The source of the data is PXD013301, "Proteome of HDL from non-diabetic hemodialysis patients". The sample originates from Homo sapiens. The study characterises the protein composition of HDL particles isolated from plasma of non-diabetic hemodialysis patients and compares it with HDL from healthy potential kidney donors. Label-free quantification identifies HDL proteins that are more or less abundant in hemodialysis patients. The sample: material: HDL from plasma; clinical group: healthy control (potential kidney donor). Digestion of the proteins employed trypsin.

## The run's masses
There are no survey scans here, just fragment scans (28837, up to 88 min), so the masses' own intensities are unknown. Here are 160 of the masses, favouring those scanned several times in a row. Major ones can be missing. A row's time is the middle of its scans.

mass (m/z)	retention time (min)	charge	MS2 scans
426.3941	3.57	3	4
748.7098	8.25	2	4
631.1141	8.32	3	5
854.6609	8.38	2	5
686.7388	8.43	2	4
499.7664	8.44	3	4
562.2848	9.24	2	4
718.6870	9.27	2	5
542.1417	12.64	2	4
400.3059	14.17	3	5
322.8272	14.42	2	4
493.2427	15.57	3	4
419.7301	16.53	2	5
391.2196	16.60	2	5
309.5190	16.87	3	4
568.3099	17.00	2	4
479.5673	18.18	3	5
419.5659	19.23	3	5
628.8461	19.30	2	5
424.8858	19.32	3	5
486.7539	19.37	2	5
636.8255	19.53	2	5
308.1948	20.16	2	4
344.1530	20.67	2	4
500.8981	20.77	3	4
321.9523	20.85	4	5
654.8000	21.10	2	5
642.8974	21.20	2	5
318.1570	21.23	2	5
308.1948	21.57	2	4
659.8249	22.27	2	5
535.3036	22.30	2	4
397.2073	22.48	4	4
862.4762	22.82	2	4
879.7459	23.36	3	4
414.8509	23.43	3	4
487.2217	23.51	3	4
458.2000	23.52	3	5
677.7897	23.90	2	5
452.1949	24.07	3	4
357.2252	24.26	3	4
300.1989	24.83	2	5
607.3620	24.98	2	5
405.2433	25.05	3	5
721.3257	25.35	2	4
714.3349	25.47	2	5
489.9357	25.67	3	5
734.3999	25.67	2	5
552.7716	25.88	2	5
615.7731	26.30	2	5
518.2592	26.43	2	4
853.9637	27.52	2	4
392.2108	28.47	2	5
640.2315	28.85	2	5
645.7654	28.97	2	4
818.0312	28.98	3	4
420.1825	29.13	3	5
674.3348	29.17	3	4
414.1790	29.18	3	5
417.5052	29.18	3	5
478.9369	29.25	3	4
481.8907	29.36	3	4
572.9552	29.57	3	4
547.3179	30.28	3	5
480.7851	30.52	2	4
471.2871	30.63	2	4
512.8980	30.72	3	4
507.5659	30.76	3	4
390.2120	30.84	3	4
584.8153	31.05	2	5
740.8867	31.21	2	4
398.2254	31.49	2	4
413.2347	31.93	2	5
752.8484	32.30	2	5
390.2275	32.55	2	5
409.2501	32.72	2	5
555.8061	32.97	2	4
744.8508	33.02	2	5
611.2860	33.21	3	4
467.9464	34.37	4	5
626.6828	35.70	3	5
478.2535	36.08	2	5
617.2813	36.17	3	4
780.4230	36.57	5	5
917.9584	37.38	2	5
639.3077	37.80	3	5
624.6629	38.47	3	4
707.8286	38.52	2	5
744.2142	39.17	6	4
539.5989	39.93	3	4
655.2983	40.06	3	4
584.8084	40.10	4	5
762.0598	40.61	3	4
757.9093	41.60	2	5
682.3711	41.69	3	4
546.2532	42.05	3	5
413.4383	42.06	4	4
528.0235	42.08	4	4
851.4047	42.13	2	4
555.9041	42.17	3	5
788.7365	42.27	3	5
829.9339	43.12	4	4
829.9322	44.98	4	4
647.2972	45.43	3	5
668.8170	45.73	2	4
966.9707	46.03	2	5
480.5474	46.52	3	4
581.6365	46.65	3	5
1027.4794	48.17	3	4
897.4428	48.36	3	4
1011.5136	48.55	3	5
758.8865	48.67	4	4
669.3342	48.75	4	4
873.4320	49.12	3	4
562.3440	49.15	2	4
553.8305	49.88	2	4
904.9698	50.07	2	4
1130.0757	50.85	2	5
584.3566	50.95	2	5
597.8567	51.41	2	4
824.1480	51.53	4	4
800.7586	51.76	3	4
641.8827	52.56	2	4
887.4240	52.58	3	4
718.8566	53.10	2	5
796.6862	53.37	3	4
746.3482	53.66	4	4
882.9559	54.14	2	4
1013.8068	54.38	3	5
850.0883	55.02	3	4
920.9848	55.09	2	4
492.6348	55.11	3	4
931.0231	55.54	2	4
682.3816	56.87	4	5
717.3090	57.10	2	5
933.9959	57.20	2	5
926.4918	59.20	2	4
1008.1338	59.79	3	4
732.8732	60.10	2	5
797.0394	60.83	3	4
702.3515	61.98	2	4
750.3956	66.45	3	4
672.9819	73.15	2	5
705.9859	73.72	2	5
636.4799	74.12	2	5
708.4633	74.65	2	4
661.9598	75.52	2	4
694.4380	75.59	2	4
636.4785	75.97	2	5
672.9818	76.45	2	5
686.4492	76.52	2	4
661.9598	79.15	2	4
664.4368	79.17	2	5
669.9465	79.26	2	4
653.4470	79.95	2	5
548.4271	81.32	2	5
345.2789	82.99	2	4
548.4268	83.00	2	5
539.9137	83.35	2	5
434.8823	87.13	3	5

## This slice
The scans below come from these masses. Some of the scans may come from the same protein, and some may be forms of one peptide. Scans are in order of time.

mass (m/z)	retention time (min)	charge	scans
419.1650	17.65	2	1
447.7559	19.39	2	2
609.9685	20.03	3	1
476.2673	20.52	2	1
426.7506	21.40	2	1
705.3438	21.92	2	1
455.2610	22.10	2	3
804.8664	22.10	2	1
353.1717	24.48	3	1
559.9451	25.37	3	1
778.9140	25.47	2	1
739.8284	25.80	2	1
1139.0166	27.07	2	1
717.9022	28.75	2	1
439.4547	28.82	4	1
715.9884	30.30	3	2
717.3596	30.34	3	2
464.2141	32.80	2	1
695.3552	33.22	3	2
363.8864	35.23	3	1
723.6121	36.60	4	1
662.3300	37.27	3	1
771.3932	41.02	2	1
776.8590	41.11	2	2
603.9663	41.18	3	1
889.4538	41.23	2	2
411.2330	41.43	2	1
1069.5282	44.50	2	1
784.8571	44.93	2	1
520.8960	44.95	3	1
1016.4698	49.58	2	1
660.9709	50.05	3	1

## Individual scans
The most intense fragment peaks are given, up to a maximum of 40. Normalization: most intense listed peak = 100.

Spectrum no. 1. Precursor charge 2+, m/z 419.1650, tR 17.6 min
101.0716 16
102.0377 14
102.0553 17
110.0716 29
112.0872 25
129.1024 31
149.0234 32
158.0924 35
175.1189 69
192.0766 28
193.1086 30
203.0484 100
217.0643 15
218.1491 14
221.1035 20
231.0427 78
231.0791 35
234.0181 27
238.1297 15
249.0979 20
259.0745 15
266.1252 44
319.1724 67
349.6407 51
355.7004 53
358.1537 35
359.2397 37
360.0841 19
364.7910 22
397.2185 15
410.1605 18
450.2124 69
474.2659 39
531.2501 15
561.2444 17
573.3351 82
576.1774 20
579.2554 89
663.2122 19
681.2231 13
Matched peaks: [(175.1189, "y1"), (319.1724, "y3"), (450.2124, "y4"), (579.2554, "y5"), (259.0745, "b2"), (576.1774, "b5"), (663.2122, "b6"), (158.0924, "y1-17"), (561.2444, "y5-18"), (231.0791, "a2"), (410.1605, "parent-18(2+)"), (102.0553, "imm(E)"), (112.0872, "imm(R-17)")]
Peptide candidates:
#1 M(ox)E(-h2o)EMGSR, probability 90%

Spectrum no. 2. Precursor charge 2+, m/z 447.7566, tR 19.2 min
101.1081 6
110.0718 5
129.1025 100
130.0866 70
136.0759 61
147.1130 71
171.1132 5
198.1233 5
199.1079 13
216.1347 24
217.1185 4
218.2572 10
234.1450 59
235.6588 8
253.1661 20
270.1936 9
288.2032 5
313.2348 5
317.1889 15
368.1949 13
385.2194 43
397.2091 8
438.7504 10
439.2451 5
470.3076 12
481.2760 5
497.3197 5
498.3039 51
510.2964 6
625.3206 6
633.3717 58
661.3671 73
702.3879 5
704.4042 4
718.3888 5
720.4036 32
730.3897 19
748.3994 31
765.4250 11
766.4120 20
Matched peaks: [(147.1130, "y1"), (234.1450, "y2"), (397.2091, "y3"), (510.2964, "y4"), (625.3206, "y5"), (270.1936, "b2"), (385.2194, "b3"), (498.3039, "b4"), (661.3671, "b5"), (748.3994, "b6"), (129.1025, "y1-18"), (130.0866, "y1-17"), (216.1347, "y2-18"), (217.1185, "y2-17"), (253.1661, "b2-17"), (368.1949, "b3-17"), (481.2760, "b4-17"), (730.3897, "b6-18"), (470.3076, "a4"), (633.3717, "a5"), (720.4036, "a6"), (438.7504, "parent-18(2+)"), (439.2451, "parent-17(2+)"), (101.1081, "imm(K)"), (136.0759, "imm(Y)")]
Peptide candidates:
#1 LRDLYSK, probability 99%

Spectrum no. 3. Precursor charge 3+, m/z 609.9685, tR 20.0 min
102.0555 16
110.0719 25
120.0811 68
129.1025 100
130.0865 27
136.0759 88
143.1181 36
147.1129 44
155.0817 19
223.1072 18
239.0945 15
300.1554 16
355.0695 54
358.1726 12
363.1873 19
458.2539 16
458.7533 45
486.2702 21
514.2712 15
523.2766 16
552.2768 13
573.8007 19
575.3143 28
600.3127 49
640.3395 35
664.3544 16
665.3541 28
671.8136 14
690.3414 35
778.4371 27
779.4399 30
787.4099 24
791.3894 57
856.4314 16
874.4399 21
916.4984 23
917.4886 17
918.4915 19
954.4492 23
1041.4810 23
Matched peaks: [(147.1129, "y1"), (575.3143, "y5"), (690.3414, "y6"), (791.3894, "y7"), (954.4492, "y8"), (1041.4810, "y9"), (671.8136, "y12(2+)"), (486.2702, "b5"), (640.3395, "b7"), (787.4099, "b8"), (874.4399, "b9"), (129.1025, "y1-18"), (130.0865, "y1-17"), (856.4314, "b9-18"), (155.0817, "internal PG"), (358.1726, "internal NKN(deam)"), (120.0811, "imm(F)"), (136.0759, "imm(Y)")]
Peptide candidates:
#1 KTGQAPGFSYTDANKN(deam)K, probability 85%
#2 KTGQAPGFSYTDAN(deam)KNK, probability 10%

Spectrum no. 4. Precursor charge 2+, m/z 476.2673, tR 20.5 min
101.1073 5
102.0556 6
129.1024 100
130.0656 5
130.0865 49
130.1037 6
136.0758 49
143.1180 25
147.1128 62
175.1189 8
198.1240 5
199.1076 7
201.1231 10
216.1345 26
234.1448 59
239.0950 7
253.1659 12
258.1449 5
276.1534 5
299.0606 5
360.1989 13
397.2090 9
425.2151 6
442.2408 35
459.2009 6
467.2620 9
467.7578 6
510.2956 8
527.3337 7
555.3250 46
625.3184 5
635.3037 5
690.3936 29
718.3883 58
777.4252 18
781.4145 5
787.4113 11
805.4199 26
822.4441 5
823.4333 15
Relative to scan 2, this peptide measures about 57.02 Da heavier. Shared peaks include scan 2's y1, y2, y3, y4 and y5. Shifted by that mass: that scan's b3 to 442.2408, b4 to 555.3250, b5 to 718.3883, b6 to 805.4199.
Matched peaks: [(147.1128, "y1"), (234.1448, "y2"), (397.2090, "y3"), (510.2956, "y4"), (625.3184, "y5"), (781.4145, "y6"), (442.2408, "b3"), (555.3250, "b4"), (718.3883, "b5"), (805.4199, "b6"), (129.1024, "y1-18"), (130.0865, "y1-17"), (216.1345, "y2-18"), (425.2151, "b3-17"), (787.4113, "b6-18"), (143.1180, "a1"), (527.3337, "a4"), (690.3936, "a5"), (777.4252, "a6"), (467.2620, "parent-18(2+)"), (467.7578, "parent-17(2+)"), (101.1073, "imm(K)"), (136.0758, "imm(Y)")]
Peptide candidates:
#1 (cam)-LRDLYSK, probability 90%

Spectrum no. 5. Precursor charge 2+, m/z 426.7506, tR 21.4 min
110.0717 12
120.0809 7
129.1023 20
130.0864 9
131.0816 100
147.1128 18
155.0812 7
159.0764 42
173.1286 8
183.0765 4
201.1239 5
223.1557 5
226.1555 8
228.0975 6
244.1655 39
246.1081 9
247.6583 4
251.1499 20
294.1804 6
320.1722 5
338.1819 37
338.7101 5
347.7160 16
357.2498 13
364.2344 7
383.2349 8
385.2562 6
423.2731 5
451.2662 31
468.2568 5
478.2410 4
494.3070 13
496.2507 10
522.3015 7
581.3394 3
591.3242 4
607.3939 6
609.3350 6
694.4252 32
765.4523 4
Matched peaks: [(147.1128, "y1"), (244.1655, "y2"), (357.2498, "y3"), (494.3070, "y4"), (247.6583, "y4(2+)"), (607.3939, "y5"), (694.4252, "y6"), (347.7160, "y6(2+)"), (383.2349, "y7(2+)"), (159.0764, "b2"), (246.1081, "b3"), (496.2507, "b5"), (609.3350, "b6"), (129.1023, "y1-18"), (130.0864, "y1-17"), (226.1555, "y2-18"), (338.7101, "y6-18(2+)"), (228.0975, "b3-18"), (478.2410, "b5-18"), (591.3242, "b6-18"), (131.0816, "a2"), (468.2568, "a5"), (581.3394, "a6"), (173.1286, "internal SL-28"), (201.1239, "internal SL"), (223.1557, "internal LH-28"), (251.1499, "internal LH"), (320.1722, "internal SLH-18"), (338.1819, "internal SLH"), (364.2344, "internal LHL"), (451.2662, "internal SLHL"), (110.0717, "imm(H)")]
Peptide candidates:
#1 SASLHLPK, probability 99%

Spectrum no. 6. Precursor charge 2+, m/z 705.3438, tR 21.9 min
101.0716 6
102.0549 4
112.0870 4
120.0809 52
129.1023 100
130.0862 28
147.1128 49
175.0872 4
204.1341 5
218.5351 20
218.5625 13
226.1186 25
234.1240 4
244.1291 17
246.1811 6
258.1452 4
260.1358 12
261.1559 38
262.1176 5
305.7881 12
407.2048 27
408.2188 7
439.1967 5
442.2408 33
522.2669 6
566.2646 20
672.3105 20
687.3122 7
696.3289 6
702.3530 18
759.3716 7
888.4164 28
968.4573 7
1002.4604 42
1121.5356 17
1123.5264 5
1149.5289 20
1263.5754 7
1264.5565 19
Matched peaks: [(147.1128, "y1"), (261.1559, "y2"), (408.2188, "y3"), (522.2669, "y4"), (968.4573, "y8"), (442.2408, "b3"), (702.3530, "b5"), (759.3716, "b6"), (888.4164, "b7"), (1002.4604, "b8"), (1149.5289, "b9"), (1263.5754, "b10"), (129.1023, "y1-18"), (130.0862, "y1-17"), (244.1291, "y2-17"), (566.2646, "b9-18(2+)"), (1121.5356, "a9"), (696.3289, "parent-18(2+)"), (234.1240, "internal NF-28"), (262.1176, "internal NF"), (102.0549, "imm(E)"), (112.0870, "imm(R-17)"), (120.0809, "imm(F)")]
Peptide candidates:
#1 (cam)-RVEPYGENFNK, probability 40%
#2 RVE(cam)PYGENFNK, probability 30%

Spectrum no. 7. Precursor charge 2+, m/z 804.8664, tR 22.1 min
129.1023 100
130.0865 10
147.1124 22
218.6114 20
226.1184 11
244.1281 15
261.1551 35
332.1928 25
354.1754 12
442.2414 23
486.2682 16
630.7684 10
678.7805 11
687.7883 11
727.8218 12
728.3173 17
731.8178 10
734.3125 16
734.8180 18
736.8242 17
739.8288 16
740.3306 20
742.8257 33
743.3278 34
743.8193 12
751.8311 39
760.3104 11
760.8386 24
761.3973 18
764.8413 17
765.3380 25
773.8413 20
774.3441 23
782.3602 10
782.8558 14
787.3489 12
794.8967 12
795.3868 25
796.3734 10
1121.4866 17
Matched peaks: [(147.1124, "y1"), (261.1551, "y2"), (332.1928, "y3"), (486.2682, "b5"), (731.8178, "b14(2+)"), (129.1023, "y1-18"), (130.0865, "y1-17"), (244.1281, "y2-17"), (630.7684, "b12-17(2+)")]
Peptide candidates:
#1 KTGQAPGFSYTDANK with an aluminium ion in place of three protons (+23.958 Da); the site is not settled, probability 40%

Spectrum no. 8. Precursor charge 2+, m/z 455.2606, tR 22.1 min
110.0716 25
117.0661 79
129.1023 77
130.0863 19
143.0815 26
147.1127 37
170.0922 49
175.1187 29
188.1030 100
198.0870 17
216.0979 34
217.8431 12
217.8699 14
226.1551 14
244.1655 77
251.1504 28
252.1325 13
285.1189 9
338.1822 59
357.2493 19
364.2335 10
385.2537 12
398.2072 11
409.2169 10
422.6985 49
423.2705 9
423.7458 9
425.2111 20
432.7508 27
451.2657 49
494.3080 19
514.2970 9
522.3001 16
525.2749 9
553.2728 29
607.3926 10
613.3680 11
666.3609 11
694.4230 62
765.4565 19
Against scan 5, this peptide measures about 57.02 Da heavier. Shared peaks include scan 5's y1, y2, y3, y4, y5 and y6. Moved by the same mass: that scan's b2 to 216.0979, b5 to 553.2728, b6 to 666.3609.
Matched peaks: [(147.1127, "y1"), (244.1655, "y2"), (357.2493, "y3"), (494.3080, "y4"), (607.3926, "y5"), (694.4230, "y6"), (765.4565, "y7"), (216.0979, "b2"), (553.2728, "b5"), (666.3609, "b6"), (129.1023, "y1-18"), (130.0863, "y1-17"), (226.1551, "y2-18"), (198.0870, "b2-18"), (285.1189, "b3-18"), (398.2072, "b4-18"), (117.0661, "a1"), (188.1030, "a2"), (525.2749, "a5"), (251.1504, "internal LH"), (338.1822, "internal SLH"), (364.2335, "internal LHL"), (409.2169, "internal ASLH"), (451.2657, "internal SLHL"), (110.0716, "imm(H)")]
Peptide candidates:
#1 (cam)-SASLHLPK, probability 85%

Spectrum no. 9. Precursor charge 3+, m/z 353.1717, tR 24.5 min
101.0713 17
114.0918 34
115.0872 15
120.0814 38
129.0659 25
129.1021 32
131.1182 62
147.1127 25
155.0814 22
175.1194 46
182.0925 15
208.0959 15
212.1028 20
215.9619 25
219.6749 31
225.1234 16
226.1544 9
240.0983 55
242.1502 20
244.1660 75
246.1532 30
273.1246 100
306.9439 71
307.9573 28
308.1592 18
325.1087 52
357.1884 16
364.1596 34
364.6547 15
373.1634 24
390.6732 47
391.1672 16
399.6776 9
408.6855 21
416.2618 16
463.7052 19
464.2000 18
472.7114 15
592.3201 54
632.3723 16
Matched peaks: [(175.1194, "y1"), (246.1532, "y2"), (592.3201, "y5"), (373.1634, "y6(2+)"), (408.6855, "y7(2+)"), (472.7114, "y8(2+)"), (242.1502, "b2"), (357.1884, "y3-17"), (364.1596, "y6-18(2+)"), (364.6547, "y6-17(2+)"), (399.6776, "y7-18(2+)"), (463.7052, "y8-18(2+)"), (464.2000, "y8-17(2+)"), (225.1234, "b2-17"), (101.0713, "imm(Q)"), (120.0814, "imm(F)")]
Peptide candidates:
#1 LQAEAFQAR with an aluminium ion in place of three protons (+23.958 Da) (unlocalised), probability 90%

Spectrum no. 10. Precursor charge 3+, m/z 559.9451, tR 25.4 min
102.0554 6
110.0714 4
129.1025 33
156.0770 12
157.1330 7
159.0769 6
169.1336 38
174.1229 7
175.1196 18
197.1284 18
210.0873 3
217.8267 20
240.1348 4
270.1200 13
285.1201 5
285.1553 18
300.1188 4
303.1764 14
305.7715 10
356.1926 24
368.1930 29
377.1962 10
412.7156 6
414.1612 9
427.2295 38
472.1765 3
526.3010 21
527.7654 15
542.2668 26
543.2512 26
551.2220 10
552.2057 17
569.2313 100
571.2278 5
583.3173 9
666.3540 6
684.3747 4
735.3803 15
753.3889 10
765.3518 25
Matched peaks: [(156.0770, "y1"), (270.1200, "y2"), (472.1765, "y4"), (569.2313, "y5"), (285.1201, "y5(2+)"), (765.3518, "y7"), (285.1553, "b2"), (356.1926, "b3"), (427.2295, "b4"), (526.3010, "b5"), (583.3173, "b6"), (684.3747, "b7"), (551.2220, "y5-18"), (552.2057, "y5-17"), (666.3540, "b7-18"), (753.3889, "b8-18"), (129.1025, "a1"), (159.0769, "internal GT"), (169.1336, "internal PV-28"), (197.1284, "internal PV"), (240.1348, "internal AAP"), (300.1188, "internal PSD"), (414.1612, "internal PSDN"), (110.0714, "imm(H)")]
Peptide candidates:
#1 (cam)-VQAAVGTSAAPVPSDNH, probability 75%

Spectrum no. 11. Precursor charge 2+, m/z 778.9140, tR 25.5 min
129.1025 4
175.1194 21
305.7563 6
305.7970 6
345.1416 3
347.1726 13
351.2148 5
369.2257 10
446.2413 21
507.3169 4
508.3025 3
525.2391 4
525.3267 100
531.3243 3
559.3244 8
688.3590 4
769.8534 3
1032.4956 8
Matched peaks: [(175.1194, "y1"), (525.3267, "y4"), (347.1726, "b3"), (446.2413, "b4"), (559.3244, "b5"), (1032.4956, "b9"), (507.3169, "y4-18"), (508.3025, "y4-17"), (345.1416, "internal TQD"), (351.2148, "internal PPR")]
Peptide candidates:
#1 AFQVIETQDPPRR, probability 99%

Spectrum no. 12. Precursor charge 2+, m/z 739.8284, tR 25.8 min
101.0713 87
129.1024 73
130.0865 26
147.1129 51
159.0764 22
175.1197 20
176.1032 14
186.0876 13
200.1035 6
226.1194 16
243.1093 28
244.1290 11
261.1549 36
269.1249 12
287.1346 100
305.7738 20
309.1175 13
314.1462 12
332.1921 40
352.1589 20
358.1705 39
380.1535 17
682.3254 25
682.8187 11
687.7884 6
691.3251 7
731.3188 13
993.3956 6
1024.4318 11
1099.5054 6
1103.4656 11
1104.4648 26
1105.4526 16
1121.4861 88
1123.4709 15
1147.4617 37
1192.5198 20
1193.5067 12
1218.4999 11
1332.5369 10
Matched peaks: [(147.1129, "y1"), (261.1549, "y2"), (332.1921, "y3"), (1024.4318, "y9"), (1121.4861, "y10"), (1192.5198, "y11"), (159.0764, "b2"), (287.1346, "b3"), (358.1705, "b4"), (1147.4617, "b11"), (1218.4999, "b12"), (1332.5369, "b13"), (129.1024, "y1-18"), (130.0865, "y1-17"), (244.1290, "y2-17"), (1103.4656, "y10-18"), (1104.4648, "y10-17"), (269.1249, "b3-18"), (731.3188, "parent-17(2+)"), (186.0876, "internal GQ"), (200.1035, "internal QA"), (226.1194, "internal APG"), (101.0713, "imm(Q)")]
Peptide candidates:
#1 TGQAPGFSYTDANK + a sodium ion in place of a proton (+21.982 Da) (site open), probability 90%

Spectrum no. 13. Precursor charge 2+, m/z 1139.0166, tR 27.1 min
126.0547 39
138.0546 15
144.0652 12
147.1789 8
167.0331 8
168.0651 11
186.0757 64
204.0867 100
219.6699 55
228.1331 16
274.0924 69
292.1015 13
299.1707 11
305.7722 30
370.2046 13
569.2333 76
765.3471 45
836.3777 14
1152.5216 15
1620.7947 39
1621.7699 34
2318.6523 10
Matched peaks: [(569.2333, "y5"), (765.3471, "y7"), (836.3777, "y8"), (1152.5216, "y12"), (228.1331, "b2"), (299.1707, "b3"), (370.2046, "b4"), (138.0546, "HexNAc fragment"), (144.0652, "HexNAc fragment"), (168.0651, "HexNAc-2H2O"), (186.0757, "HexNAc-H2O"), (204.0867, "HexNAc"), (274.0924, "NeuAc-H2O"), (292.1015, "NeuAc"), (1620.7947, "Y0")]
Peptide candidates:
#1 VQAAVGTSAAPVPSDNH with O-linked sugar of composition HexNAc1Hex1NeuAc1 (+656.228 Da) (unlocalised), probability 90%

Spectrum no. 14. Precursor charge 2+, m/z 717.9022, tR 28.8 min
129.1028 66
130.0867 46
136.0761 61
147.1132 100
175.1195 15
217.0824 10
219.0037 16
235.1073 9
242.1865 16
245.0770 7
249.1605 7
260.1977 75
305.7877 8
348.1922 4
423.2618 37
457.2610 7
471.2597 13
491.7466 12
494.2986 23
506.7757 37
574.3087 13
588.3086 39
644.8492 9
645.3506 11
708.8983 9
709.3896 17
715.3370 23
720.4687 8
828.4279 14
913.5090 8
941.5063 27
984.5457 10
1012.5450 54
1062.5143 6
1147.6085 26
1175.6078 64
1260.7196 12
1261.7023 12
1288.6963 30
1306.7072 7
Matched peaks: [(147.1132, "y1"), (260.1977, "y2"), (423.2618, "y3"), (494.2986, "y4"), (720.4687, "y6"), (1306.7072, "y11"), (715.3370, "b6"), (828.4279, "b7"), (941.5063, "b8"), (1012.5450, "b9"), (506.7757, "b9(2+)"), (1175.6078, "b10"), (588.3086, "b10(2+)"), (1288.6963, "b11"), (644.8492, "b11(2+)"), (129.1028, "y1-18"), (130.0867, "y1-17"), (242.1865, "y2-18"), (913.5090, "a8"), (984.5457, "a9"), (1147.6085, "a10"), (708.8983, "parent-18(2+)"), (709.3896, "parent-17(2+)"), (217.0824, "internal ED-28"), (235.1073, "internal AY"), (245.0770, "internal ED"), (348.1922, "internal IAY"), (136.0761, "imm(Y)"), (645.3506, "b11(2+) isotope")]
Peptide candidates:
#1 KGEREDLIAYLK, probability 99%

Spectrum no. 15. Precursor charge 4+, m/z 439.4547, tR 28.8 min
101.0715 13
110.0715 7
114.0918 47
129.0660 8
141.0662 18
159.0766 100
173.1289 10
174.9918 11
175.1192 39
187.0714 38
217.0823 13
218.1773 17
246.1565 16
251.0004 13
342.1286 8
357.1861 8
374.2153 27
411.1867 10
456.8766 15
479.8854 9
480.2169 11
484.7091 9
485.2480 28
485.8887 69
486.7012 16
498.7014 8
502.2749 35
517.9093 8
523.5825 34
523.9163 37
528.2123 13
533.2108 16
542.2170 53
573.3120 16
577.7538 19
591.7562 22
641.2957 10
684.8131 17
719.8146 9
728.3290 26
Matched peaks: [(175.1192, "y1"), (246.1565, "y2"), (374.2153, "y3"), (502.2749, "y4"), (573.3120, "y5"), (641.2957, "y11(2+)"), (684.8131, "y12(2+)"), (728.3290, "y13(2+)"), (187.0714, "b2"), (357.1861, "y3-17"), (485.2480, "y4-17"), (719.8146, "y13-17(2+)"), (159.0766, "a2"), (101.0715, "imm(Q)")]
Peptide candidates:
#1 DALSSVQESQVAQQAR plus a calcium ion in place of two protons (+37.947 Da), site not determined, probability 90%

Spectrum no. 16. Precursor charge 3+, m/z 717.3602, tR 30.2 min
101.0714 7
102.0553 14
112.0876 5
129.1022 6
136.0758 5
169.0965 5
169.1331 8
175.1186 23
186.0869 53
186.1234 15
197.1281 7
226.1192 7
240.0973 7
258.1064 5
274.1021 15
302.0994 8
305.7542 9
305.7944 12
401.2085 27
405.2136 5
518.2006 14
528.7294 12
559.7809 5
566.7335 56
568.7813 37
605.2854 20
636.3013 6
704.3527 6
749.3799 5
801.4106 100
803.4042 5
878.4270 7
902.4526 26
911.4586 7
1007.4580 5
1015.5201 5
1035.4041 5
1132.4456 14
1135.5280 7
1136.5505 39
Matched peaks: [(175.1186, "y1"), (405.2136, "y3"), (605.2854, "y5"), (704.3527, "y6"), (801.4106, "y7"), (401.2085, "y7(2+)"), (902.4526, "y8"), (636.3013, "b5"), (749.3799, "b6"), (878.4270, "b7"), (1007.4580, "b8"), (1135.5280, "b9"), (101.0714, "a1"), (102.0553, "imm(E)"), (112.0876, "imm(R-17)"), (136.0758, "imm(Y)")]
Peptide candidates:
#1 (cam)-AYKSELEEQLTPVAEETR, probability 35%
#2 AYK(cam)SELEEQLTPVAEETR, probability 20%
#3 AYKSE(cam)LEEQLTPVAEETR, probability 15%

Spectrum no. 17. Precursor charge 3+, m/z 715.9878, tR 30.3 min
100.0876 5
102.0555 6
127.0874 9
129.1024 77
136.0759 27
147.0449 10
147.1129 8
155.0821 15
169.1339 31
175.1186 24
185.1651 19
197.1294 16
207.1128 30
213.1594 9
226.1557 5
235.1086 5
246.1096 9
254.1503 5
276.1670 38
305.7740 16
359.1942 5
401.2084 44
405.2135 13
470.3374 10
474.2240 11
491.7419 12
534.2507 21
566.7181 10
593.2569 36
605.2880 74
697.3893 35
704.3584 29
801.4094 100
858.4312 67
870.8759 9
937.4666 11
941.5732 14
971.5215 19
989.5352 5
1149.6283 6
Matched peaks: [(175.1186, "y1"), (276.1670, "y2"), (405.2135, "y3"), (534.2507, "y4"), (605.2880, "y5"), (704.3584, "y6"), (801.4094, "y7"), (401.2084, "y7(2+)"), (235.1086, "b2"), (207.1128, "a2"), (169.1339, "internal PV-28"), (197.1294, "internal PV"), (102.0555, "imm(E)"), (136.0759, "imm(Y)")]
Peptide candidates:
#1 AYKSELEEQLTPVAEETR with an iron(III) ion in place of three protons (+52.911 Da); the site is not settled, probability 40%

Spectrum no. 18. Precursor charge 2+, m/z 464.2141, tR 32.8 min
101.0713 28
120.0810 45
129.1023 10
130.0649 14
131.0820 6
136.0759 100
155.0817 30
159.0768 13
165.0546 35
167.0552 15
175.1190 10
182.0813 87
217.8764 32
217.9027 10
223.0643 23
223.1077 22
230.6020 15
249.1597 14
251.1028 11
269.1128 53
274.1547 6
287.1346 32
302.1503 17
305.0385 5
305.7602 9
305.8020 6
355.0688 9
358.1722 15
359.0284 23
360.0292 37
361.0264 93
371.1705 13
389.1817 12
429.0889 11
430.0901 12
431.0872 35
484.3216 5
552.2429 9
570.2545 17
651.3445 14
Against scan 12, this peptide measures about 551.23 Da lighter. Shared peaks include scan 12's b2, b3 and b4. Shifted by that mass: that scan's y10 to 570.2545 (y5 here).
Matched peaks: [(182.0813, "y1"), (269.1128, "y2"), (570.2545, "y5"), (159.0768, "b2"), (287.1346, "b3"), (358.1722, "b4"), (251.1028, "y2-18"), (552.2429, "y5-18"), (131.0820, "a2"), (155.0817, "internal PG"), (302.1503, "internal PGF"), (389.1817, "internal PGFS"), (101.0713, "imm(Q)"), (120.0810, "imm(F)"), (136.0759, "imm(Y)")]
Peptide candidates:
#1 TGQAPGFSY, probability 99%

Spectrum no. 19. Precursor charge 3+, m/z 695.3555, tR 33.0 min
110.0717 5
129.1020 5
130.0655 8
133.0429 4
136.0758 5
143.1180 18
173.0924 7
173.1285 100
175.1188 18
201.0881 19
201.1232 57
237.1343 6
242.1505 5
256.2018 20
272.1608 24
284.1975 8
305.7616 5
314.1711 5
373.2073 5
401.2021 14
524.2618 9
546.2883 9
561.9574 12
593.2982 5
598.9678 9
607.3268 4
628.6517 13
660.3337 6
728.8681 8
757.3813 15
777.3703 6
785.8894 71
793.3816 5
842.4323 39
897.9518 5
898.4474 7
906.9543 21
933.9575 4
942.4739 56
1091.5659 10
Matched peaks: [(175.1188, "y1"), (607.3268, "y4"), (1091.5659, "y8"), (546.2883, "y8(2+)"), (660.3337, "y10(2+)"), (728.8681, "y11(2+)"), (757.3813, "y12(2+)"), (785.8894, "y13(2+)"), (842.4323, "y14(2+)"), (906.9543, "y15(2+)"), (942.4739, "y16(2+)"), (628.6517, "y16(3+)"), (201.1232, "b2"), (272.1608, "b3"), (401.2021, "b4"), (777.3703, "y13-17(2+)"), (897.9518, "y15-18(2+)"), (898.4474, "y15-17(2+)"), (933.9575, "y16-17(2+)"), (173.1285, "a2"), (373.2073, "a4"), (173.0924, "internal AE-28"), (201.0881, "internal AE"), (314.1711, "internal LAE"), (110.0717, "imm(H)")]
Peptide candidates:
#1 SLAELGGHLDQQVEEFRR, probability 99%

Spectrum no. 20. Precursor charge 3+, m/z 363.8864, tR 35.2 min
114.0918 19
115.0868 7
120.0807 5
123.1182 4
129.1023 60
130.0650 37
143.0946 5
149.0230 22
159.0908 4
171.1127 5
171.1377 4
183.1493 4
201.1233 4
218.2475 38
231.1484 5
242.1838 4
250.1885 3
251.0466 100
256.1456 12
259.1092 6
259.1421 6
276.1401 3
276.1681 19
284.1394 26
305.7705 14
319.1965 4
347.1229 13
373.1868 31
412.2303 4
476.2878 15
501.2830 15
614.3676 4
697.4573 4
Matched peaks: [(373.1868, "y3"), (501.2830, "y4"), (614.3676, "y5"), (276.1681, "b2"), (476.2878, "b4"), (259.1421, "b2-17"), (120.0807, "imm(F)"), (159.0908, "imm(W)")]
Peptide candidates:
#1 KFSLLKPWA, probability 99%

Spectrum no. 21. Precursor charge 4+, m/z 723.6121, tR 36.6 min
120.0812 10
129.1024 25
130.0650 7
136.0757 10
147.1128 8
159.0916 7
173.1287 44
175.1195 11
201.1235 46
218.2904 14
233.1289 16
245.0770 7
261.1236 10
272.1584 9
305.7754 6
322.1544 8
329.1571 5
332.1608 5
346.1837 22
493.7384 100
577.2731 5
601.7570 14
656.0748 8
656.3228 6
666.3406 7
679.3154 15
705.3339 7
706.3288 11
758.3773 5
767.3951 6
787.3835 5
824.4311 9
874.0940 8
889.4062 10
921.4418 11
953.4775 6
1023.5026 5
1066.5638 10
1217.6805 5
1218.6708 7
Matched peaks: [(147.1128, "y1"), (824.4311, "y7"), (953.4775, "y8"), (1066.5638, "y9"), (666.3406, "y11(2+)"), (1023.5026, "y17(2+)"), (787.3835, "y20(3+)"), (874.0940, "y22(3+)"), (201.1235, "b2"), (272.1584, "b3"), (129.1024, "y1-18"), (261.1236, "y2-17"), (173.1287, "a2"), (332.1608, "internal APY"), (120.0812, "imm(F)"), (136.0757, "imm(Y)")]
Peptide candidates:
#1 SLAPYAQDTQEKLN(deam)HQLEGLTFQMK, probability 60%
#2 SLAPYAQDTQ(deam)EKLNHQLEGLTFQMK, probability 15%
#3 SLAPYAQ(deam)DTQEKLNHQLEGLTFQMK, probability 10%

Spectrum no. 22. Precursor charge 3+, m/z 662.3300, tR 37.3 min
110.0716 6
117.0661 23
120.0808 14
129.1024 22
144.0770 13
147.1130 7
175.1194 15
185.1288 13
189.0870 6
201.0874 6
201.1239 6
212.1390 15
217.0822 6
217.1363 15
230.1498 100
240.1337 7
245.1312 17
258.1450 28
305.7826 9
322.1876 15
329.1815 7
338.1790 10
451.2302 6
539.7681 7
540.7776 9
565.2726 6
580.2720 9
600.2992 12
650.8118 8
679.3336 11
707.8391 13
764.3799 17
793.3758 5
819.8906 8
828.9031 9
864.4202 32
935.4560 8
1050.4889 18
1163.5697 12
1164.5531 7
Matched peaks: [(175.1194, "y1"), (322.1876, "y2"), (451.2302, "y3"), (580.2720, "y4"), (935.4560, "y7"), (1050.4889, "y8"), (1163.5697, "y9"), (650.8118, "y10(2+)"), (707.8391, "y12(2+)"), (764.3799, "y13(2+)"), (828.9031, "y14(2+)"), (864.4202, "y15(2+)"), (258.1450, "b2"), (329.1815, "b3"), (819.8906, "y14-18(2+)"), (240.1337, "b2-18"), (117.0661, "a1"), (230.1498, "a2"), (185.1288, "internal LA"), (201.0874, "internal AE"), (110.0716, "imm(H)"), (120.0808, "imm(F)")]
Peptide candidates:
#1 (cam)-SLAELGGHLDQQVEEFR, probability 70%

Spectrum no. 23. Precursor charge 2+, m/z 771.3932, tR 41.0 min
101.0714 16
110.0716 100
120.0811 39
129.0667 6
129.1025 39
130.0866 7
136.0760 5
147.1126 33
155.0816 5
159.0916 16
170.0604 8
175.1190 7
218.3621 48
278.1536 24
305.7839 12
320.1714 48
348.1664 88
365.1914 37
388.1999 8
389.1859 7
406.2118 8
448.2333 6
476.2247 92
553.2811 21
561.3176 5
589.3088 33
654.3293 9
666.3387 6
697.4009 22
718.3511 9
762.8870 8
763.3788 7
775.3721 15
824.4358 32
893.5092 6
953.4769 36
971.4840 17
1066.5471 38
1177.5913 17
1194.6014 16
Matched peaks: [(147.1126, "y1"), (278.1536, "y2"), (406.2118, "y3"), (553.2811, "y4"), (654.3293, "y5"), (824.4358, "y7"), (953.4769, "y8"), (1066.5471, "y9"), (666.3387, "y11(2+)"), (348.1664, "b3"), (476.2247, "b4"), (589.3088, "b5"), (718.3511, "b6"), (775.3721, "b7"), (129.1025, "y1-18"), (130.0866, "y1-17"), (388.1999, "y3-18"), (389.1859, "y3-17"), (1177.5913, "y10-17"), (971.4840, "b9-18"), (320.1714, "a3"), (448.2333, "a4"), (561.3176, "a5"), (762.8870, "parent-17(2+)"), (101.0714, "imm(Q)"), (110.0716, "imm(H)"), (120.0811, "imm(F)")]
Peptide candidates:
#1 LN(-nh3)HQLEGLTFQMK, probability 70%

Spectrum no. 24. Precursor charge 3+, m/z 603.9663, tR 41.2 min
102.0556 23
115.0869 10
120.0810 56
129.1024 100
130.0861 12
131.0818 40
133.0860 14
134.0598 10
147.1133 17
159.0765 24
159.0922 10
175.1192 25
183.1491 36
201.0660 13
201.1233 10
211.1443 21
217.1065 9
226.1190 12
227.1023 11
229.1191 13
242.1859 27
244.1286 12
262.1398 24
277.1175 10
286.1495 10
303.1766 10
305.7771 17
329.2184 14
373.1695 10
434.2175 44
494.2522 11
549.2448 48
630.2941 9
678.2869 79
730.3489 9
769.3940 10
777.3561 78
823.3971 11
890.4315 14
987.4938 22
Matched peaks: [(175.1192, "y1"), (303.1766, "y2"), (434.2175, "y3"), (549.2448, "y4"), (678.2869, "y5"), (777.3561, "y6"), (890.4315, "y7"), (987.4938, "y8"), (494.2522, "y8(2+)"), (242.1859, "b2"), (329.2184, "b3"), (823.3971, "b6"), (286.1495, "y2-17"), (183.1491, "internal PL-28"), (201.1233, "internal VE-28"), (211.1443, "internal PL"), (227.1023, "internal EP"), (229.1191, "internal VE"), (277.1175, "internal FE"), (102.0556, "imm(E)"), (120.0810, "imm(F)"), (159.0922, "imm(W)")]
Peptide candidates:
#1 LKSW(diox)FEPLVEDMQR, probability 85%

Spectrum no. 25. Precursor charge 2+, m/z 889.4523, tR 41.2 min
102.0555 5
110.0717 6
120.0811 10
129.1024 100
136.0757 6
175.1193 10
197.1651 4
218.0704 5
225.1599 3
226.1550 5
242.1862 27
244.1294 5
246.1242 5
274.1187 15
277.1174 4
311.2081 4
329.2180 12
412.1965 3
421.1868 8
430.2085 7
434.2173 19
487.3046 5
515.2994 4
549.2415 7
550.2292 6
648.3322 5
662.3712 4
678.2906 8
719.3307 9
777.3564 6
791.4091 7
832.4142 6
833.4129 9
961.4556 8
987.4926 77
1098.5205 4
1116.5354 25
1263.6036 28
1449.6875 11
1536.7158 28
Against scan 24, the neutral mass is about 31.99 Da lighter. Recurring here: that scan's b2, b3, y1, y3, y4, y5, y6 and y8. Shifted by that mass: scan 24's b6 to 791.4091.
Matched peaks: [(175.1193, "y1"), (434.2173, "y3"), (549.2415, "y4"), (678.2906, "y5"), (777.3564, "y6"), (987.4926, "y8"), (1116.5354, "y9"), (1263.6036, "y10"), (1449.6875, "y11"), (1536.7158, "y12"), (242.1862, "b2"), (329.2180, "b3"), (515.2994, "b4"), (662.3712, "b5"), (791.4091, "b6"), (1098.5205, "y9-18"), (225.1599, "b2-17"), (311.2081, "b3-18"), (487.3046, "a4"), (246.1242, "internal SW-28"), (274.1187, "internal SW"), (277.1174, "internal FE"), (421.1868, "internal SWF"), (550.2292, "internal SWFE"), (102.0555, "imm(E)"), (120.0811, "imm(F)")]
Peptide candidates:
#1 LKSWFEPLVEDMQR, probability 99%

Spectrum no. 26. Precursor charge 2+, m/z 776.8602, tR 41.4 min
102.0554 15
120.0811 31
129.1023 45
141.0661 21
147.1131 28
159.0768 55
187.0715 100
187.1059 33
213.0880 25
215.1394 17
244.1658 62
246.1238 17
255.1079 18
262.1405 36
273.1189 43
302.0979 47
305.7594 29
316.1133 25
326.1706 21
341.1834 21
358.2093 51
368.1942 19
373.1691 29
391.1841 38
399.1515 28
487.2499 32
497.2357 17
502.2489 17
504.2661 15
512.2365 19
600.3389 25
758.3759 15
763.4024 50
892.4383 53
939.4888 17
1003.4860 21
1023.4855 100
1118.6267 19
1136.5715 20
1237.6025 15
Matched peaks: [(147.1131, "y1"), (244.1658, "y2"), (358.2093, "y3"), (487.2499, "y4"), (600.3389, "y5"), (763.4024, "y6"), (892.4383, "y7"), (1023.4855, "y8"), (512.2365, "y8(2+)"), (1136.5715, "y9"), (1237.6025, "y10"), (187.0715, "b2"), (316.1133, "b3"), (129.1023, "y1-18"), (341.1834, "y3-17"), (399.1515, "b4-18"), (159.0768, "a2"), (215.1394, "internal TL"), (102.0554, "imm(E)")]
Peptide candidates:
#1 GEETLMEYLENPK, probability 99%

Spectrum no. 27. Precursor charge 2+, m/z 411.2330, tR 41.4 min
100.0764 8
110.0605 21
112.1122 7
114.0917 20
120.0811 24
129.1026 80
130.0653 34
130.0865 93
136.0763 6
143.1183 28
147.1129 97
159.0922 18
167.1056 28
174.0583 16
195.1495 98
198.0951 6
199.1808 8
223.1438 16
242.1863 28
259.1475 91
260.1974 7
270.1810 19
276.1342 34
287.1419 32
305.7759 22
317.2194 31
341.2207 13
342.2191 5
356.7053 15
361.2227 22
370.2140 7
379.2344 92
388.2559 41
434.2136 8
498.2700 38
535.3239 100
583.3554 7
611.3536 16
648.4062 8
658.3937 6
Matched peaks: [(147.1129, "y1"), (260.1974, "y2"), (317.2194, "y3"), (388.2559, "y4"), (535.3239, "y5"), (648.4062, "y6"), (174.0583, "b1"), (287.1419, "b2"), (434.2136, "b3"), (129.1026, "y1-18"), (130.0865, "y1-17"), (242.1863, "y2-18"), (223.1438, "b2-64"), (370.2140, "b3-64"), (498.2700, "b5-64"), (611.3536, "b6-64"), (259.1475, "a2"), (379.2344, "parent-64(2+)"), (276.1342, "internal FAG"), (120.0811, "imm(F)")]
Peptide candidates:
#1 (+26)-M(ox)IFAGIK, probability 90%

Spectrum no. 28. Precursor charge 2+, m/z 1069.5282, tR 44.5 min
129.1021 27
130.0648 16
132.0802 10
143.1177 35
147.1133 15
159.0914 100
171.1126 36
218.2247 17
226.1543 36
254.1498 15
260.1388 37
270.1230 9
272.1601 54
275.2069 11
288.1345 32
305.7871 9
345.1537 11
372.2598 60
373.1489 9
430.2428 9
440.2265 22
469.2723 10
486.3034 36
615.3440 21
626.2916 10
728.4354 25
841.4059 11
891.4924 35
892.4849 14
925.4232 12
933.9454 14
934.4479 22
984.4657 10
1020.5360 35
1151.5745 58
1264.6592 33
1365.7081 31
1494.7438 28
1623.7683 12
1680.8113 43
Matched peaks: [(147.1133, "y1"), (275.2069, "y2"), (372.2598, "y3"), (486.3034, "y4"), (615.3440, "y5"), (728.4354, "y6"), (891.4924, "y7"), (1020.5360, "y8"), (1151.5745, "y9"), (1264.6592, "y10"), (1365.7081, "y11"), (1494.7438, "y12"), (1680.8113, "y14"), (933.9454, "y15(2+)"), (984.4657, "y16(2+)"), (171.1126, "b2"), (272.1601, "b3"), (129.1021, "y1-18"), (469.2723, "y4-17"), (254.1498, "b3-18"), (440.2265, "b4-18"), (626.2916, "b6-18"), (143.1177, "a2"), (226.1543, "internal PK"), (260.1388, "internal TW-28"), (270.1230, "internal TW-18"), (288.1345, "internal TW"), (345.1537, "internal TWG"), (373.1489, "internal WGE"), (159.0914, "imm(W)"), (934.4479, "y15(2+) isotope")]
Peptide candidates:
#1 GITWGEETLMEYLENPKK, probability 99%

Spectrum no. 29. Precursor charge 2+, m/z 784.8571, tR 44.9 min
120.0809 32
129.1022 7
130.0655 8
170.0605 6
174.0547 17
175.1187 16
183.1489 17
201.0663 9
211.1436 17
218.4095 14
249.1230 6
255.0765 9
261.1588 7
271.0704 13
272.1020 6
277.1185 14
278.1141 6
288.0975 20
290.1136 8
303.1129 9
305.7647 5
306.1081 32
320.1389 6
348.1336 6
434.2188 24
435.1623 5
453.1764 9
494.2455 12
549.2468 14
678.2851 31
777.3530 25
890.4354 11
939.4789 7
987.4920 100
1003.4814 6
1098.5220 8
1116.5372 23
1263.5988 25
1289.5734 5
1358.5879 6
Compared with scan 24, this peptide measures about 241.18 Da lighter. Shared peaks include scan 24's y1, y3, y4, y5, y6, y7, y8 and y8(2+).
Matched peaks: [(175.1187, "y1"), (434.2188, "y3"), (549.2468, "y4"), (678.2851, "y5"), (777.3530, "y6"), (890.4354, "y7"), (987.4920, "y8"), (494.2455, "y8(2+)"), (1116.5372, "y9"), (1263.5988, "y10"), (306.1081, "b2"), (453.1764, "b3"), (1098.5220, "y9-18"), (288.0975, "b2-18"), (435.1623, "b3-18"), (278.1141, "a2"), (183.1489, "internal PL-28"), (211.1436, "internal PL"), (249.1230, "internal FE-28"), (277.1185, "internal FE"), (120.0809, "imm(F)")]
Peptide candidates:
#1 SW(diox)FEPLVEDMQR, probability 90%

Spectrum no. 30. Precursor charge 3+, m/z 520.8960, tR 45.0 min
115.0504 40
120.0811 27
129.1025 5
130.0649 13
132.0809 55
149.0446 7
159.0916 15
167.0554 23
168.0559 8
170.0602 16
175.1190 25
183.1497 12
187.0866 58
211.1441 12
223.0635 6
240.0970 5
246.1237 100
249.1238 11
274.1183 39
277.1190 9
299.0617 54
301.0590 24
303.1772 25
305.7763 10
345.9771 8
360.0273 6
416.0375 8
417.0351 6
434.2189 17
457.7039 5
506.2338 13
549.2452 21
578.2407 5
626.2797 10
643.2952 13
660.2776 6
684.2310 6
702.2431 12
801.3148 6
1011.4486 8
Relative to scan 29, the neutral mass is about 8.03 Da lighter. Recurring here: that scan's y1, y3 and y4.
Matched peaks: [(175.1190, "y1"), (303.1772, "y2"), (434.2189, "y3"), (549.2452, "y4"), (702.2431, "y5"), (801.3148, "y6"), (457.7039, "y7(2+)"), (1011.4486, "y8"), (506.2338, "y8(2+)"), (274.1183, "b2"), (684.2310, "y5-18"), (246.1237, "a2"), (183.1497, "internal PL-28"), (211.1441, "internal PL"), (249.1238, "internal FE-28"), (277.1190, "internal FE"), (578.2407, "internal PLVE(al)D"), (120.0811, "imm(F)"), (159.0916, "imm(W)")]
Peptide candidates:
#1 SWFEPLVEDMQR with an aluminium ion in place of three protons (+23.958 Da); the site is not settled, probability 90%

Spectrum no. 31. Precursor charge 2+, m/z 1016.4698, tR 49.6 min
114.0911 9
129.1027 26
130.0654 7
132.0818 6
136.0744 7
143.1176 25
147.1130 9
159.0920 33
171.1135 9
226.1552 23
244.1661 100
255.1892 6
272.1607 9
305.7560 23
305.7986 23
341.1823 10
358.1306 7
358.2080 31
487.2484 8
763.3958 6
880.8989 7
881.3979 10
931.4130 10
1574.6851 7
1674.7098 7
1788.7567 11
Relative to scan 28, this peptide measures about 106.12 Da lighter. Recurring here: that scan's b2, b3 and y1. Moved by the same mass, divided by the ion's charge: that scan's y14 to 1574.6851 (y13 here), y15(2+) to 880.8989 (y14(2+) here), y16(2+) to 931.4130 (y15(2+) here).
Matched peaks: [(147.1130, "y1"), (244.1661, "y2"), (358.2080, "y3"), (487.2484, "y4"), (763.3958, "y6"), (1574.6851, "y13"), (880.8989, "y14(2+)"), (931.4130, "y15(2+)"), (171.1135, "b2"), (272.1607, "b3"), (1674.7098, "b14"), (1788.7567, "b15"), (129.1027, "y1-18"), (226.1552, "y2-18"), (341.1823, "y3-17"), (143.1176, "a2"), (136.0744, "imm(Y)"), (159.0920, "imm(W)"), (881.3979, "y14(2+) isotope")]
Peptide candidates:
#1 GITWGEETLMEYLENPK plus a sodium ion in place of a proton (+21.982 Da), site not determined, probability 90%

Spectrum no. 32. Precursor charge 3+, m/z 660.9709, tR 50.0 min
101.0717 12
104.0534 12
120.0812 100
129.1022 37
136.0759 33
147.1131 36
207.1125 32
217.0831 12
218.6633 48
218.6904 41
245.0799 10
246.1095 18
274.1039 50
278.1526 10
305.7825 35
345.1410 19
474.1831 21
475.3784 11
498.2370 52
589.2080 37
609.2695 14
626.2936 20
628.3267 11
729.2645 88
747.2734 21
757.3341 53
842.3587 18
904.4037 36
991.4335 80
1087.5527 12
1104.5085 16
Matched peaks: [(147.1131, "y1"), (278.1526, "y2"), (498.2370, "y4"), (626.2936, "y5"), (757.3341, "y6"), (904.4037, "y7"), (991.4335, "y8"), (1104.5085, "y9"), (129.1022, "y1-18"), (609.2695, "y5-17"), (217.0831, "internal SE"), (274.1039, "internal DAS"), (101.0717, "imm(Q)"), (104.0534, "imm(M)"), (120.0812, "imm(F)"), (136.0759, "imm(Y)")]
Peptide candidates:
#1 ASEAEDASLLSFMQGYMK via the M+3 peak, probability 90%

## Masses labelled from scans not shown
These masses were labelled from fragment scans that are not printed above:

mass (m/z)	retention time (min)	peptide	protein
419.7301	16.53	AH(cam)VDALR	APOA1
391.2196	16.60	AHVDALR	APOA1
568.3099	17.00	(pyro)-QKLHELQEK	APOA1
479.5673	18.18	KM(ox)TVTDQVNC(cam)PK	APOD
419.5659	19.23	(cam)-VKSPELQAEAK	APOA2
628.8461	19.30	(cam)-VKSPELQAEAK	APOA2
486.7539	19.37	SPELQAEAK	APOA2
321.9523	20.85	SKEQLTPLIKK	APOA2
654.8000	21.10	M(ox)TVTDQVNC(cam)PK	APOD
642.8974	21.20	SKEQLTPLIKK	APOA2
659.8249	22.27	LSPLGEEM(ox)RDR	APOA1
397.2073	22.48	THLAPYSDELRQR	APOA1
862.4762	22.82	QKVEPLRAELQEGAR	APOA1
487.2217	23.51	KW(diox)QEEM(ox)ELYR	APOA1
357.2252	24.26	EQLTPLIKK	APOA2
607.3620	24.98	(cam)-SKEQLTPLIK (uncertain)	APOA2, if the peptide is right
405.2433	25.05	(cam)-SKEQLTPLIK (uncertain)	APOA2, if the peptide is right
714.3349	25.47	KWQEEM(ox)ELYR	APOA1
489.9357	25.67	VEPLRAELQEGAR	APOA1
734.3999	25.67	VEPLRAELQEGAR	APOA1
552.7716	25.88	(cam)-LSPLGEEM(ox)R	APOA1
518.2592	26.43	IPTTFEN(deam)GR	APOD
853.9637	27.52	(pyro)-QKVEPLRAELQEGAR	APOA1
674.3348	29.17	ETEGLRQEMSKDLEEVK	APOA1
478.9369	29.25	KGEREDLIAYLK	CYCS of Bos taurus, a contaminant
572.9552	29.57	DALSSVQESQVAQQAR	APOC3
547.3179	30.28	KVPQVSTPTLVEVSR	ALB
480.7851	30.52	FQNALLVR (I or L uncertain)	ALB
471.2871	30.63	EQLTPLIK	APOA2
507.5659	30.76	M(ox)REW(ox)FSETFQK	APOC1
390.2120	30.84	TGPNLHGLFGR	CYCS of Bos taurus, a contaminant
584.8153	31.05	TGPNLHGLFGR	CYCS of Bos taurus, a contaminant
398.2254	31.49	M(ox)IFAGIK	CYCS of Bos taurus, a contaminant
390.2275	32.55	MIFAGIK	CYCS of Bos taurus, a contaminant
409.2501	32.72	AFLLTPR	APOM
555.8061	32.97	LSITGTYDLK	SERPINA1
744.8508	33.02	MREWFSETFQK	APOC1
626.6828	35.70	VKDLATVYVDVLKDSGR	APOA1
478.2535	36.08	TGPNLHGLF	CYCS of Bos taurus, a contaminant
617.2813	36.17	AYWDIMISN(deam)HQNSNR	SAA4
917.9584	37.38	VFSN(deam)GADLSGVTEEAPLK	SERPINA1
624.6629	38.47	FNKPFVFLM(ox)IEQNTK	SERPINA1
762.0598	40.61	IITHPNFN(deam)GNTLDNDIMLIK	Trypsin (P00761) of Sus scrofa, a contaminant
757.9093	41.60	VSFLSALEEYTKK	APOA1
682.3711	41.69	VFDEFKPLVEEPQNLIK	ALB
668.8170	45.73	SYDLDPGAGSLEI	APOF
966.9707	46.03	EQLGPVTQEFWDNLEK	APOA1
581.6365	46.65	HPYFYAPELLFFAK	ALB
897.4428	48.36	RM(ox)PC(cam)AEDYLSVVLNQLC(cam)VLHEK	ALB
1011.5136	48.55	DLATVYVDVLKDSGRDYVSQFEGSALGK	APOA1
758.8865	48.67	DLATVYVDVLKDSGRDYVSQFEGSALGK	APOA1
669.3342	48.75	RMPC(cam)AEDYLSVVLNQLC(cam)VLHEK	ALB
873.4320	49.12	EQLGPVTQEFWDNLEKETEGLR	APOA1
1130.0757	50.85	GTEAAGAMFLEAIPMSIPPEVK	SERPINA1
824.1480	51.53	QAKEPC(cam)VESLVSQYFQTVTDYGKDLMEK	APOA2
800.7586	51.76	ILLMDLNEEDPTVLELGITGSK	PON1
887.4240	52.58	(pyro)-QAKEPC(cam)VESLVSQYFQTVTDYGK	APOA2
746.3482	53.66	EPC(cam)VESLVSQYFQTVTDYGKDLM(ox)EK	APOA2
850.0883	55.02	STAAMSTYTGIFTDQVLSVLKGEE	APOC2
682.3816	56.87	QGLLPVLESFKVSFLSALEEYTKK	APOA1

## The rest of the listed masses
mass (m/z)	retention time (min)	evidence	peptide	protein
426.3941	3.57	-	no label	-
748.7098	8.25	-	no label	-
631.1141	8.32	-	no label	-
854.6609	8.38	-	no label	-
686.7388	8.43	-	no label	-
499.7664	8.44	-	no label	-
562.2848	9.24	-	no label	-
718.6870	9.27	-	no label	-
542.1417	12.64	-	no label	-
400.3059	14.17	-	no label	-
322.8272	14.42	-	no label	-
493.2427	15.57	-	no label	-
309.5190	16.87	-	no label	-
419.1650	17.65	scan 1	M(ox)E(-h2o)EMGSR	APOE
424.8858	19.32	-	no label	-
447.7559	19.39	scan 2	LRDLYSK	APOC2 (or a close relative)
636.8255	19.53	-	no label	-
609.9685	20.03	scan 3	KTGQAPGFSYTDANKN(deam)K (site uncertain)	CYCS of Bos taurus, a contaminant
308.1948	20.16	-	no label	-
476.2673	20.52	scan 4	(cam)-LRDLYSK	APOC2 (or a close relative)
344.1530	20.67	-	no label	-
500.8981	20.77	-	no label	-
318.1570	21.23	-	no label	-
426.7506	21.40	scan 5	SASLHLPK	SERPINA1
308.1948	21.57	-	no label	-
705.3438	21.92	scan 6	(cam)-RVEPYGENFNK (only a guess)	APOA4, if the peptide is right
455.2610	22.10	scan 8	(cam)-SASLHLPK	SERPINA1
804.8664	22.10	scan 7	KTGQAPGFSYTDANK with an aluminium ion in place of three protons (+23.958 Da) (unlocalised) (only a guess)	CYCS of Bos taurus, a contaminant, if the peptide is right
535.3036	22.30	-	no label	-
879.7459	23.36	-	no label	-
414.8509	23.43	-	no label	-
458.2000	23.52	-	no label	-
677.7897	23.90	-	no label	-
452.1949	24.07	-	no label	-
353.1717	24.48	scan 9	LQAEAFQAR, carrying an aluminium ion in place of three protons (+23.958 Da) at an undetermined site	APOE
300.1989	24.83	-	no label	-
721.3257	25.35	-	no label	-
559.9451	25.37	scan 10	(cam)-VQAAVGTSAAPVPSDNH (uncertain)	APOE, if the peptide is right
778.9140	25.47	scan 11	AFQVIETQDPPRR	IHH
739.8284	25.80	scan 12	TGQAPGFSYTDANK with a sodium ion in place of a proton (+21.982 Da) (unlocalised)	CYCS of Bos taurus, a contaminant
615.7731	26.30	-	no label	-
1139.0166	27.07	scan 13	VQAAVGTSAAPVPSDNH, carrying O-linked sugar of composition HexNAc1Hex1NeuAc1 (+656.228 Da) at an undetermined site	APOE
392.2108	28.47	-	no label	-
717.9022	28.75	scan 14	KGEREDLIAYLK	CYCS of Bos taurus, a contaminant
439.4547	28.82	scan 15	DALSSVQESQVAQQAR, carrying a calcium ion in place of two protons (+37.947 Da) at an undetermined site	APOC3
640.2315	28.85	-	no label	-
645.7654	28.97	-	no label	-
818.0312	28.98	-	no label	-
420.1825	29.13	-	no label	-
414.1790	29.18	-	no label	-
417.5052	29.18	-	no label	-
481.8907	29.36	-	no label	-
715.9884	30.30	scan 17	AYKSELEEQLTPVAEETR and an iron(III) ion in place of three protons (+52.911 Da), position not fixed by the fragments (only a guess)	APOE, if the peptide is right
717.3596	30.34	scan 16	(cam)-AYKSELEEQLTPVAEETR (only a guess)	APOE, if the peptide is right
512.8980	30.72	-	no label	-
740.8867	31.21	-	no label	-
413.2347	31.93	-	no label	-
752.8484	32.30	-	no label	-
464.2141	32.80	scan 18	TGQAPGFSY	CYCS of Bos taurus, a contaminant
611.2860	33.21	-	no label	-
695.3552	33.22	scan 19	SLAELGGHLDQQVEEFRR	APOA4
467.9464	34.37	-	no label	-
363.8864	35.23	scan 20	KFSLLKPWA	LACRT
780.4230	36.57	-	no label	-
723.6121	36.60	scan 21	SLAPYAQDTQEKLN(deam)HQLEGLTFQMK (site uncertain)	APOA4
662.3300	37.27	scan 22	(cam)-SLAELGGHLDQQVEEFR (uncertain)	APOA4, if the peptide is right
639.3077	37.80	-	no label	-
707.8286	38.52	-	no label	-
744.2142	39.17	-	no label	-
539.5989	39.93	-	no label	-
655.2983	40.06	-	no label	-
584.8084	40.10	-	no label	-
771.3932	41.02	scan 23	LN(-nh3)HQLEGLTFQMK (uncertain)	APOA4, if the peptide is right
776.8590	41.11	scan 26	GEETLMEYLENPK	CYCS of Bos taurus, a contaminant
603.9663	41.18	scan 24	LKSW(diox)FEPLVEDMQR	APOE
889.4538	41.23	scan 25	LKSWFEPLVEDMQR	APOE
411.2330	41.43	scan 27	(+26)-M(ox)IFAGIK	CYCS of Bos taurus, a contaminant
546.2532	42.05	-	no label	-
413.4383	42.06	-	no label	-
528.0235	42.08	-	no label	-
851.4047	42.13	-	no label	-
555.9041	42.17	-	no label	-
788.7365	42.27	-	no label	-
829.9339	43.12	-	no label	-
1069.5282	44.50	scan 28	GITWGEETLMEYLENPKK	CYCS of Bos taurus, a contaminant
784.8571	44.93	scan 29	SW(diox)FEPLVEDMQR	APOE
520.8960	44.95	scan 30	SWFEPLVEDMQR plus an aluminium ion in place of three protons (+23.958 Da), site not determined	APOE
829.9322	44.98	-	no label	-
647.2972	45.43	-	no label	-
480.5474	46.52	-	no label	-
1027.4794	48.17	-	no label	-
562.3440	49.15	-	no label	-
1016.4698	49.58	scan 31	GITWGEETLMEYLENPK with a sodium ion in place of a proton (+21.982 Da); the site is not settled	CYCS of Bos taurus, a contaminant
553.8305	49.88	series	likely a PEG-type polymer or detergent, one of a series with steps of C2H4O	-
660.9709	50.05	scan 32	ASEAEDASLLSFMQGYMK via the M+3 peak	APOC3
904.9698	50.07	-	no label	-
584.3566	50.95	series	likely a PEG-type polymer or detergent, one of a series with steps of C2H4O	-
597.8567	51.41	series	likely a PEG-type polymer or detergent, one of a series with steps of C2H4O	-
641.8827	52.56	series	likely a PEG-type polymer or detergent, one of a series with steps of C2H4O	-
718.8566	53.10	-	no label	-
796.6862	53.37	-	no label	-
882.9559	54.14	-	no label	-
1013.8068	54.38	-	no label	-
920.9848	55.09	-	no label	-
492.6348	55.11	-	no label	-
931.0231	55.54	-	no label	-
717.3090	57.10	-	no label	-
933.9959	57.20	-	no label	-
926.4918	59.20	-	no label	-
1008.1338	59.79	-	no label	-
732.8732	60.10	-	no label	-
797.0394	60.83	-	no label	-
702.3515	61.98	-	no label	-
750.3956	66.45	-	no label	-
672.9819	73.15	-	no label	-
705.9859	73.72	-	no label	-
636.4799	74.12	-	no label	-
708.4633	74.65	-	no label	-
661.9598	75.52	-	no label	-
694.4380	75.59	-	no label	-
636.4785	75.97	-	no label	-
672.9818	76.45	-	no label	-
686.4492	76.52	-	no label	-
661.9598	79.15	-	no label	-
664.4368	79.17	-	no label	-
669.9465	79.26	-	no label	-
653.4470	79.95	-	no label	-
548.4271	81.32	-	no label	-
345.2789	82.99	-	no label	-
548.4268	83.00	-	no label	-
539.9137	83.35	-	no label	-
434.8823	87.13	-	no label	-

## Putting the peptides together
- Scans 1, 9, 13, 24, 25, 29 and 30: 5 peptides of Apolipoprotein E (APOE, P02649). These scans cover residues 236-242, 270-292 and 301-317 of its 317 residues. Scans 10, 16 and 17 may belong here too.
- Scans 3, 12, 14, 18, 26, 27, 28 and 31: 8 peptides of Cytochrome c (CYCS, P62894, Bos taurus), a common contaminant. These scans cover residues 40-74, 81-87 and 89-100 of its 105 residues. Scan 7 may belong here too.
- Scans 15 and 32: 2 peptides of Apolipoprotein C-III (APOC3, P02656). These scans cover residues 20-37 and 45-60 of its 99 residues.
- Scans 19 and 21: 2 peptides of Apolipoprotein A-IV (APOA4, P06727). These scans cover residues 222-246 and 288-305 of its 396 residues. Scans 6, 22 and 23 may belong here too.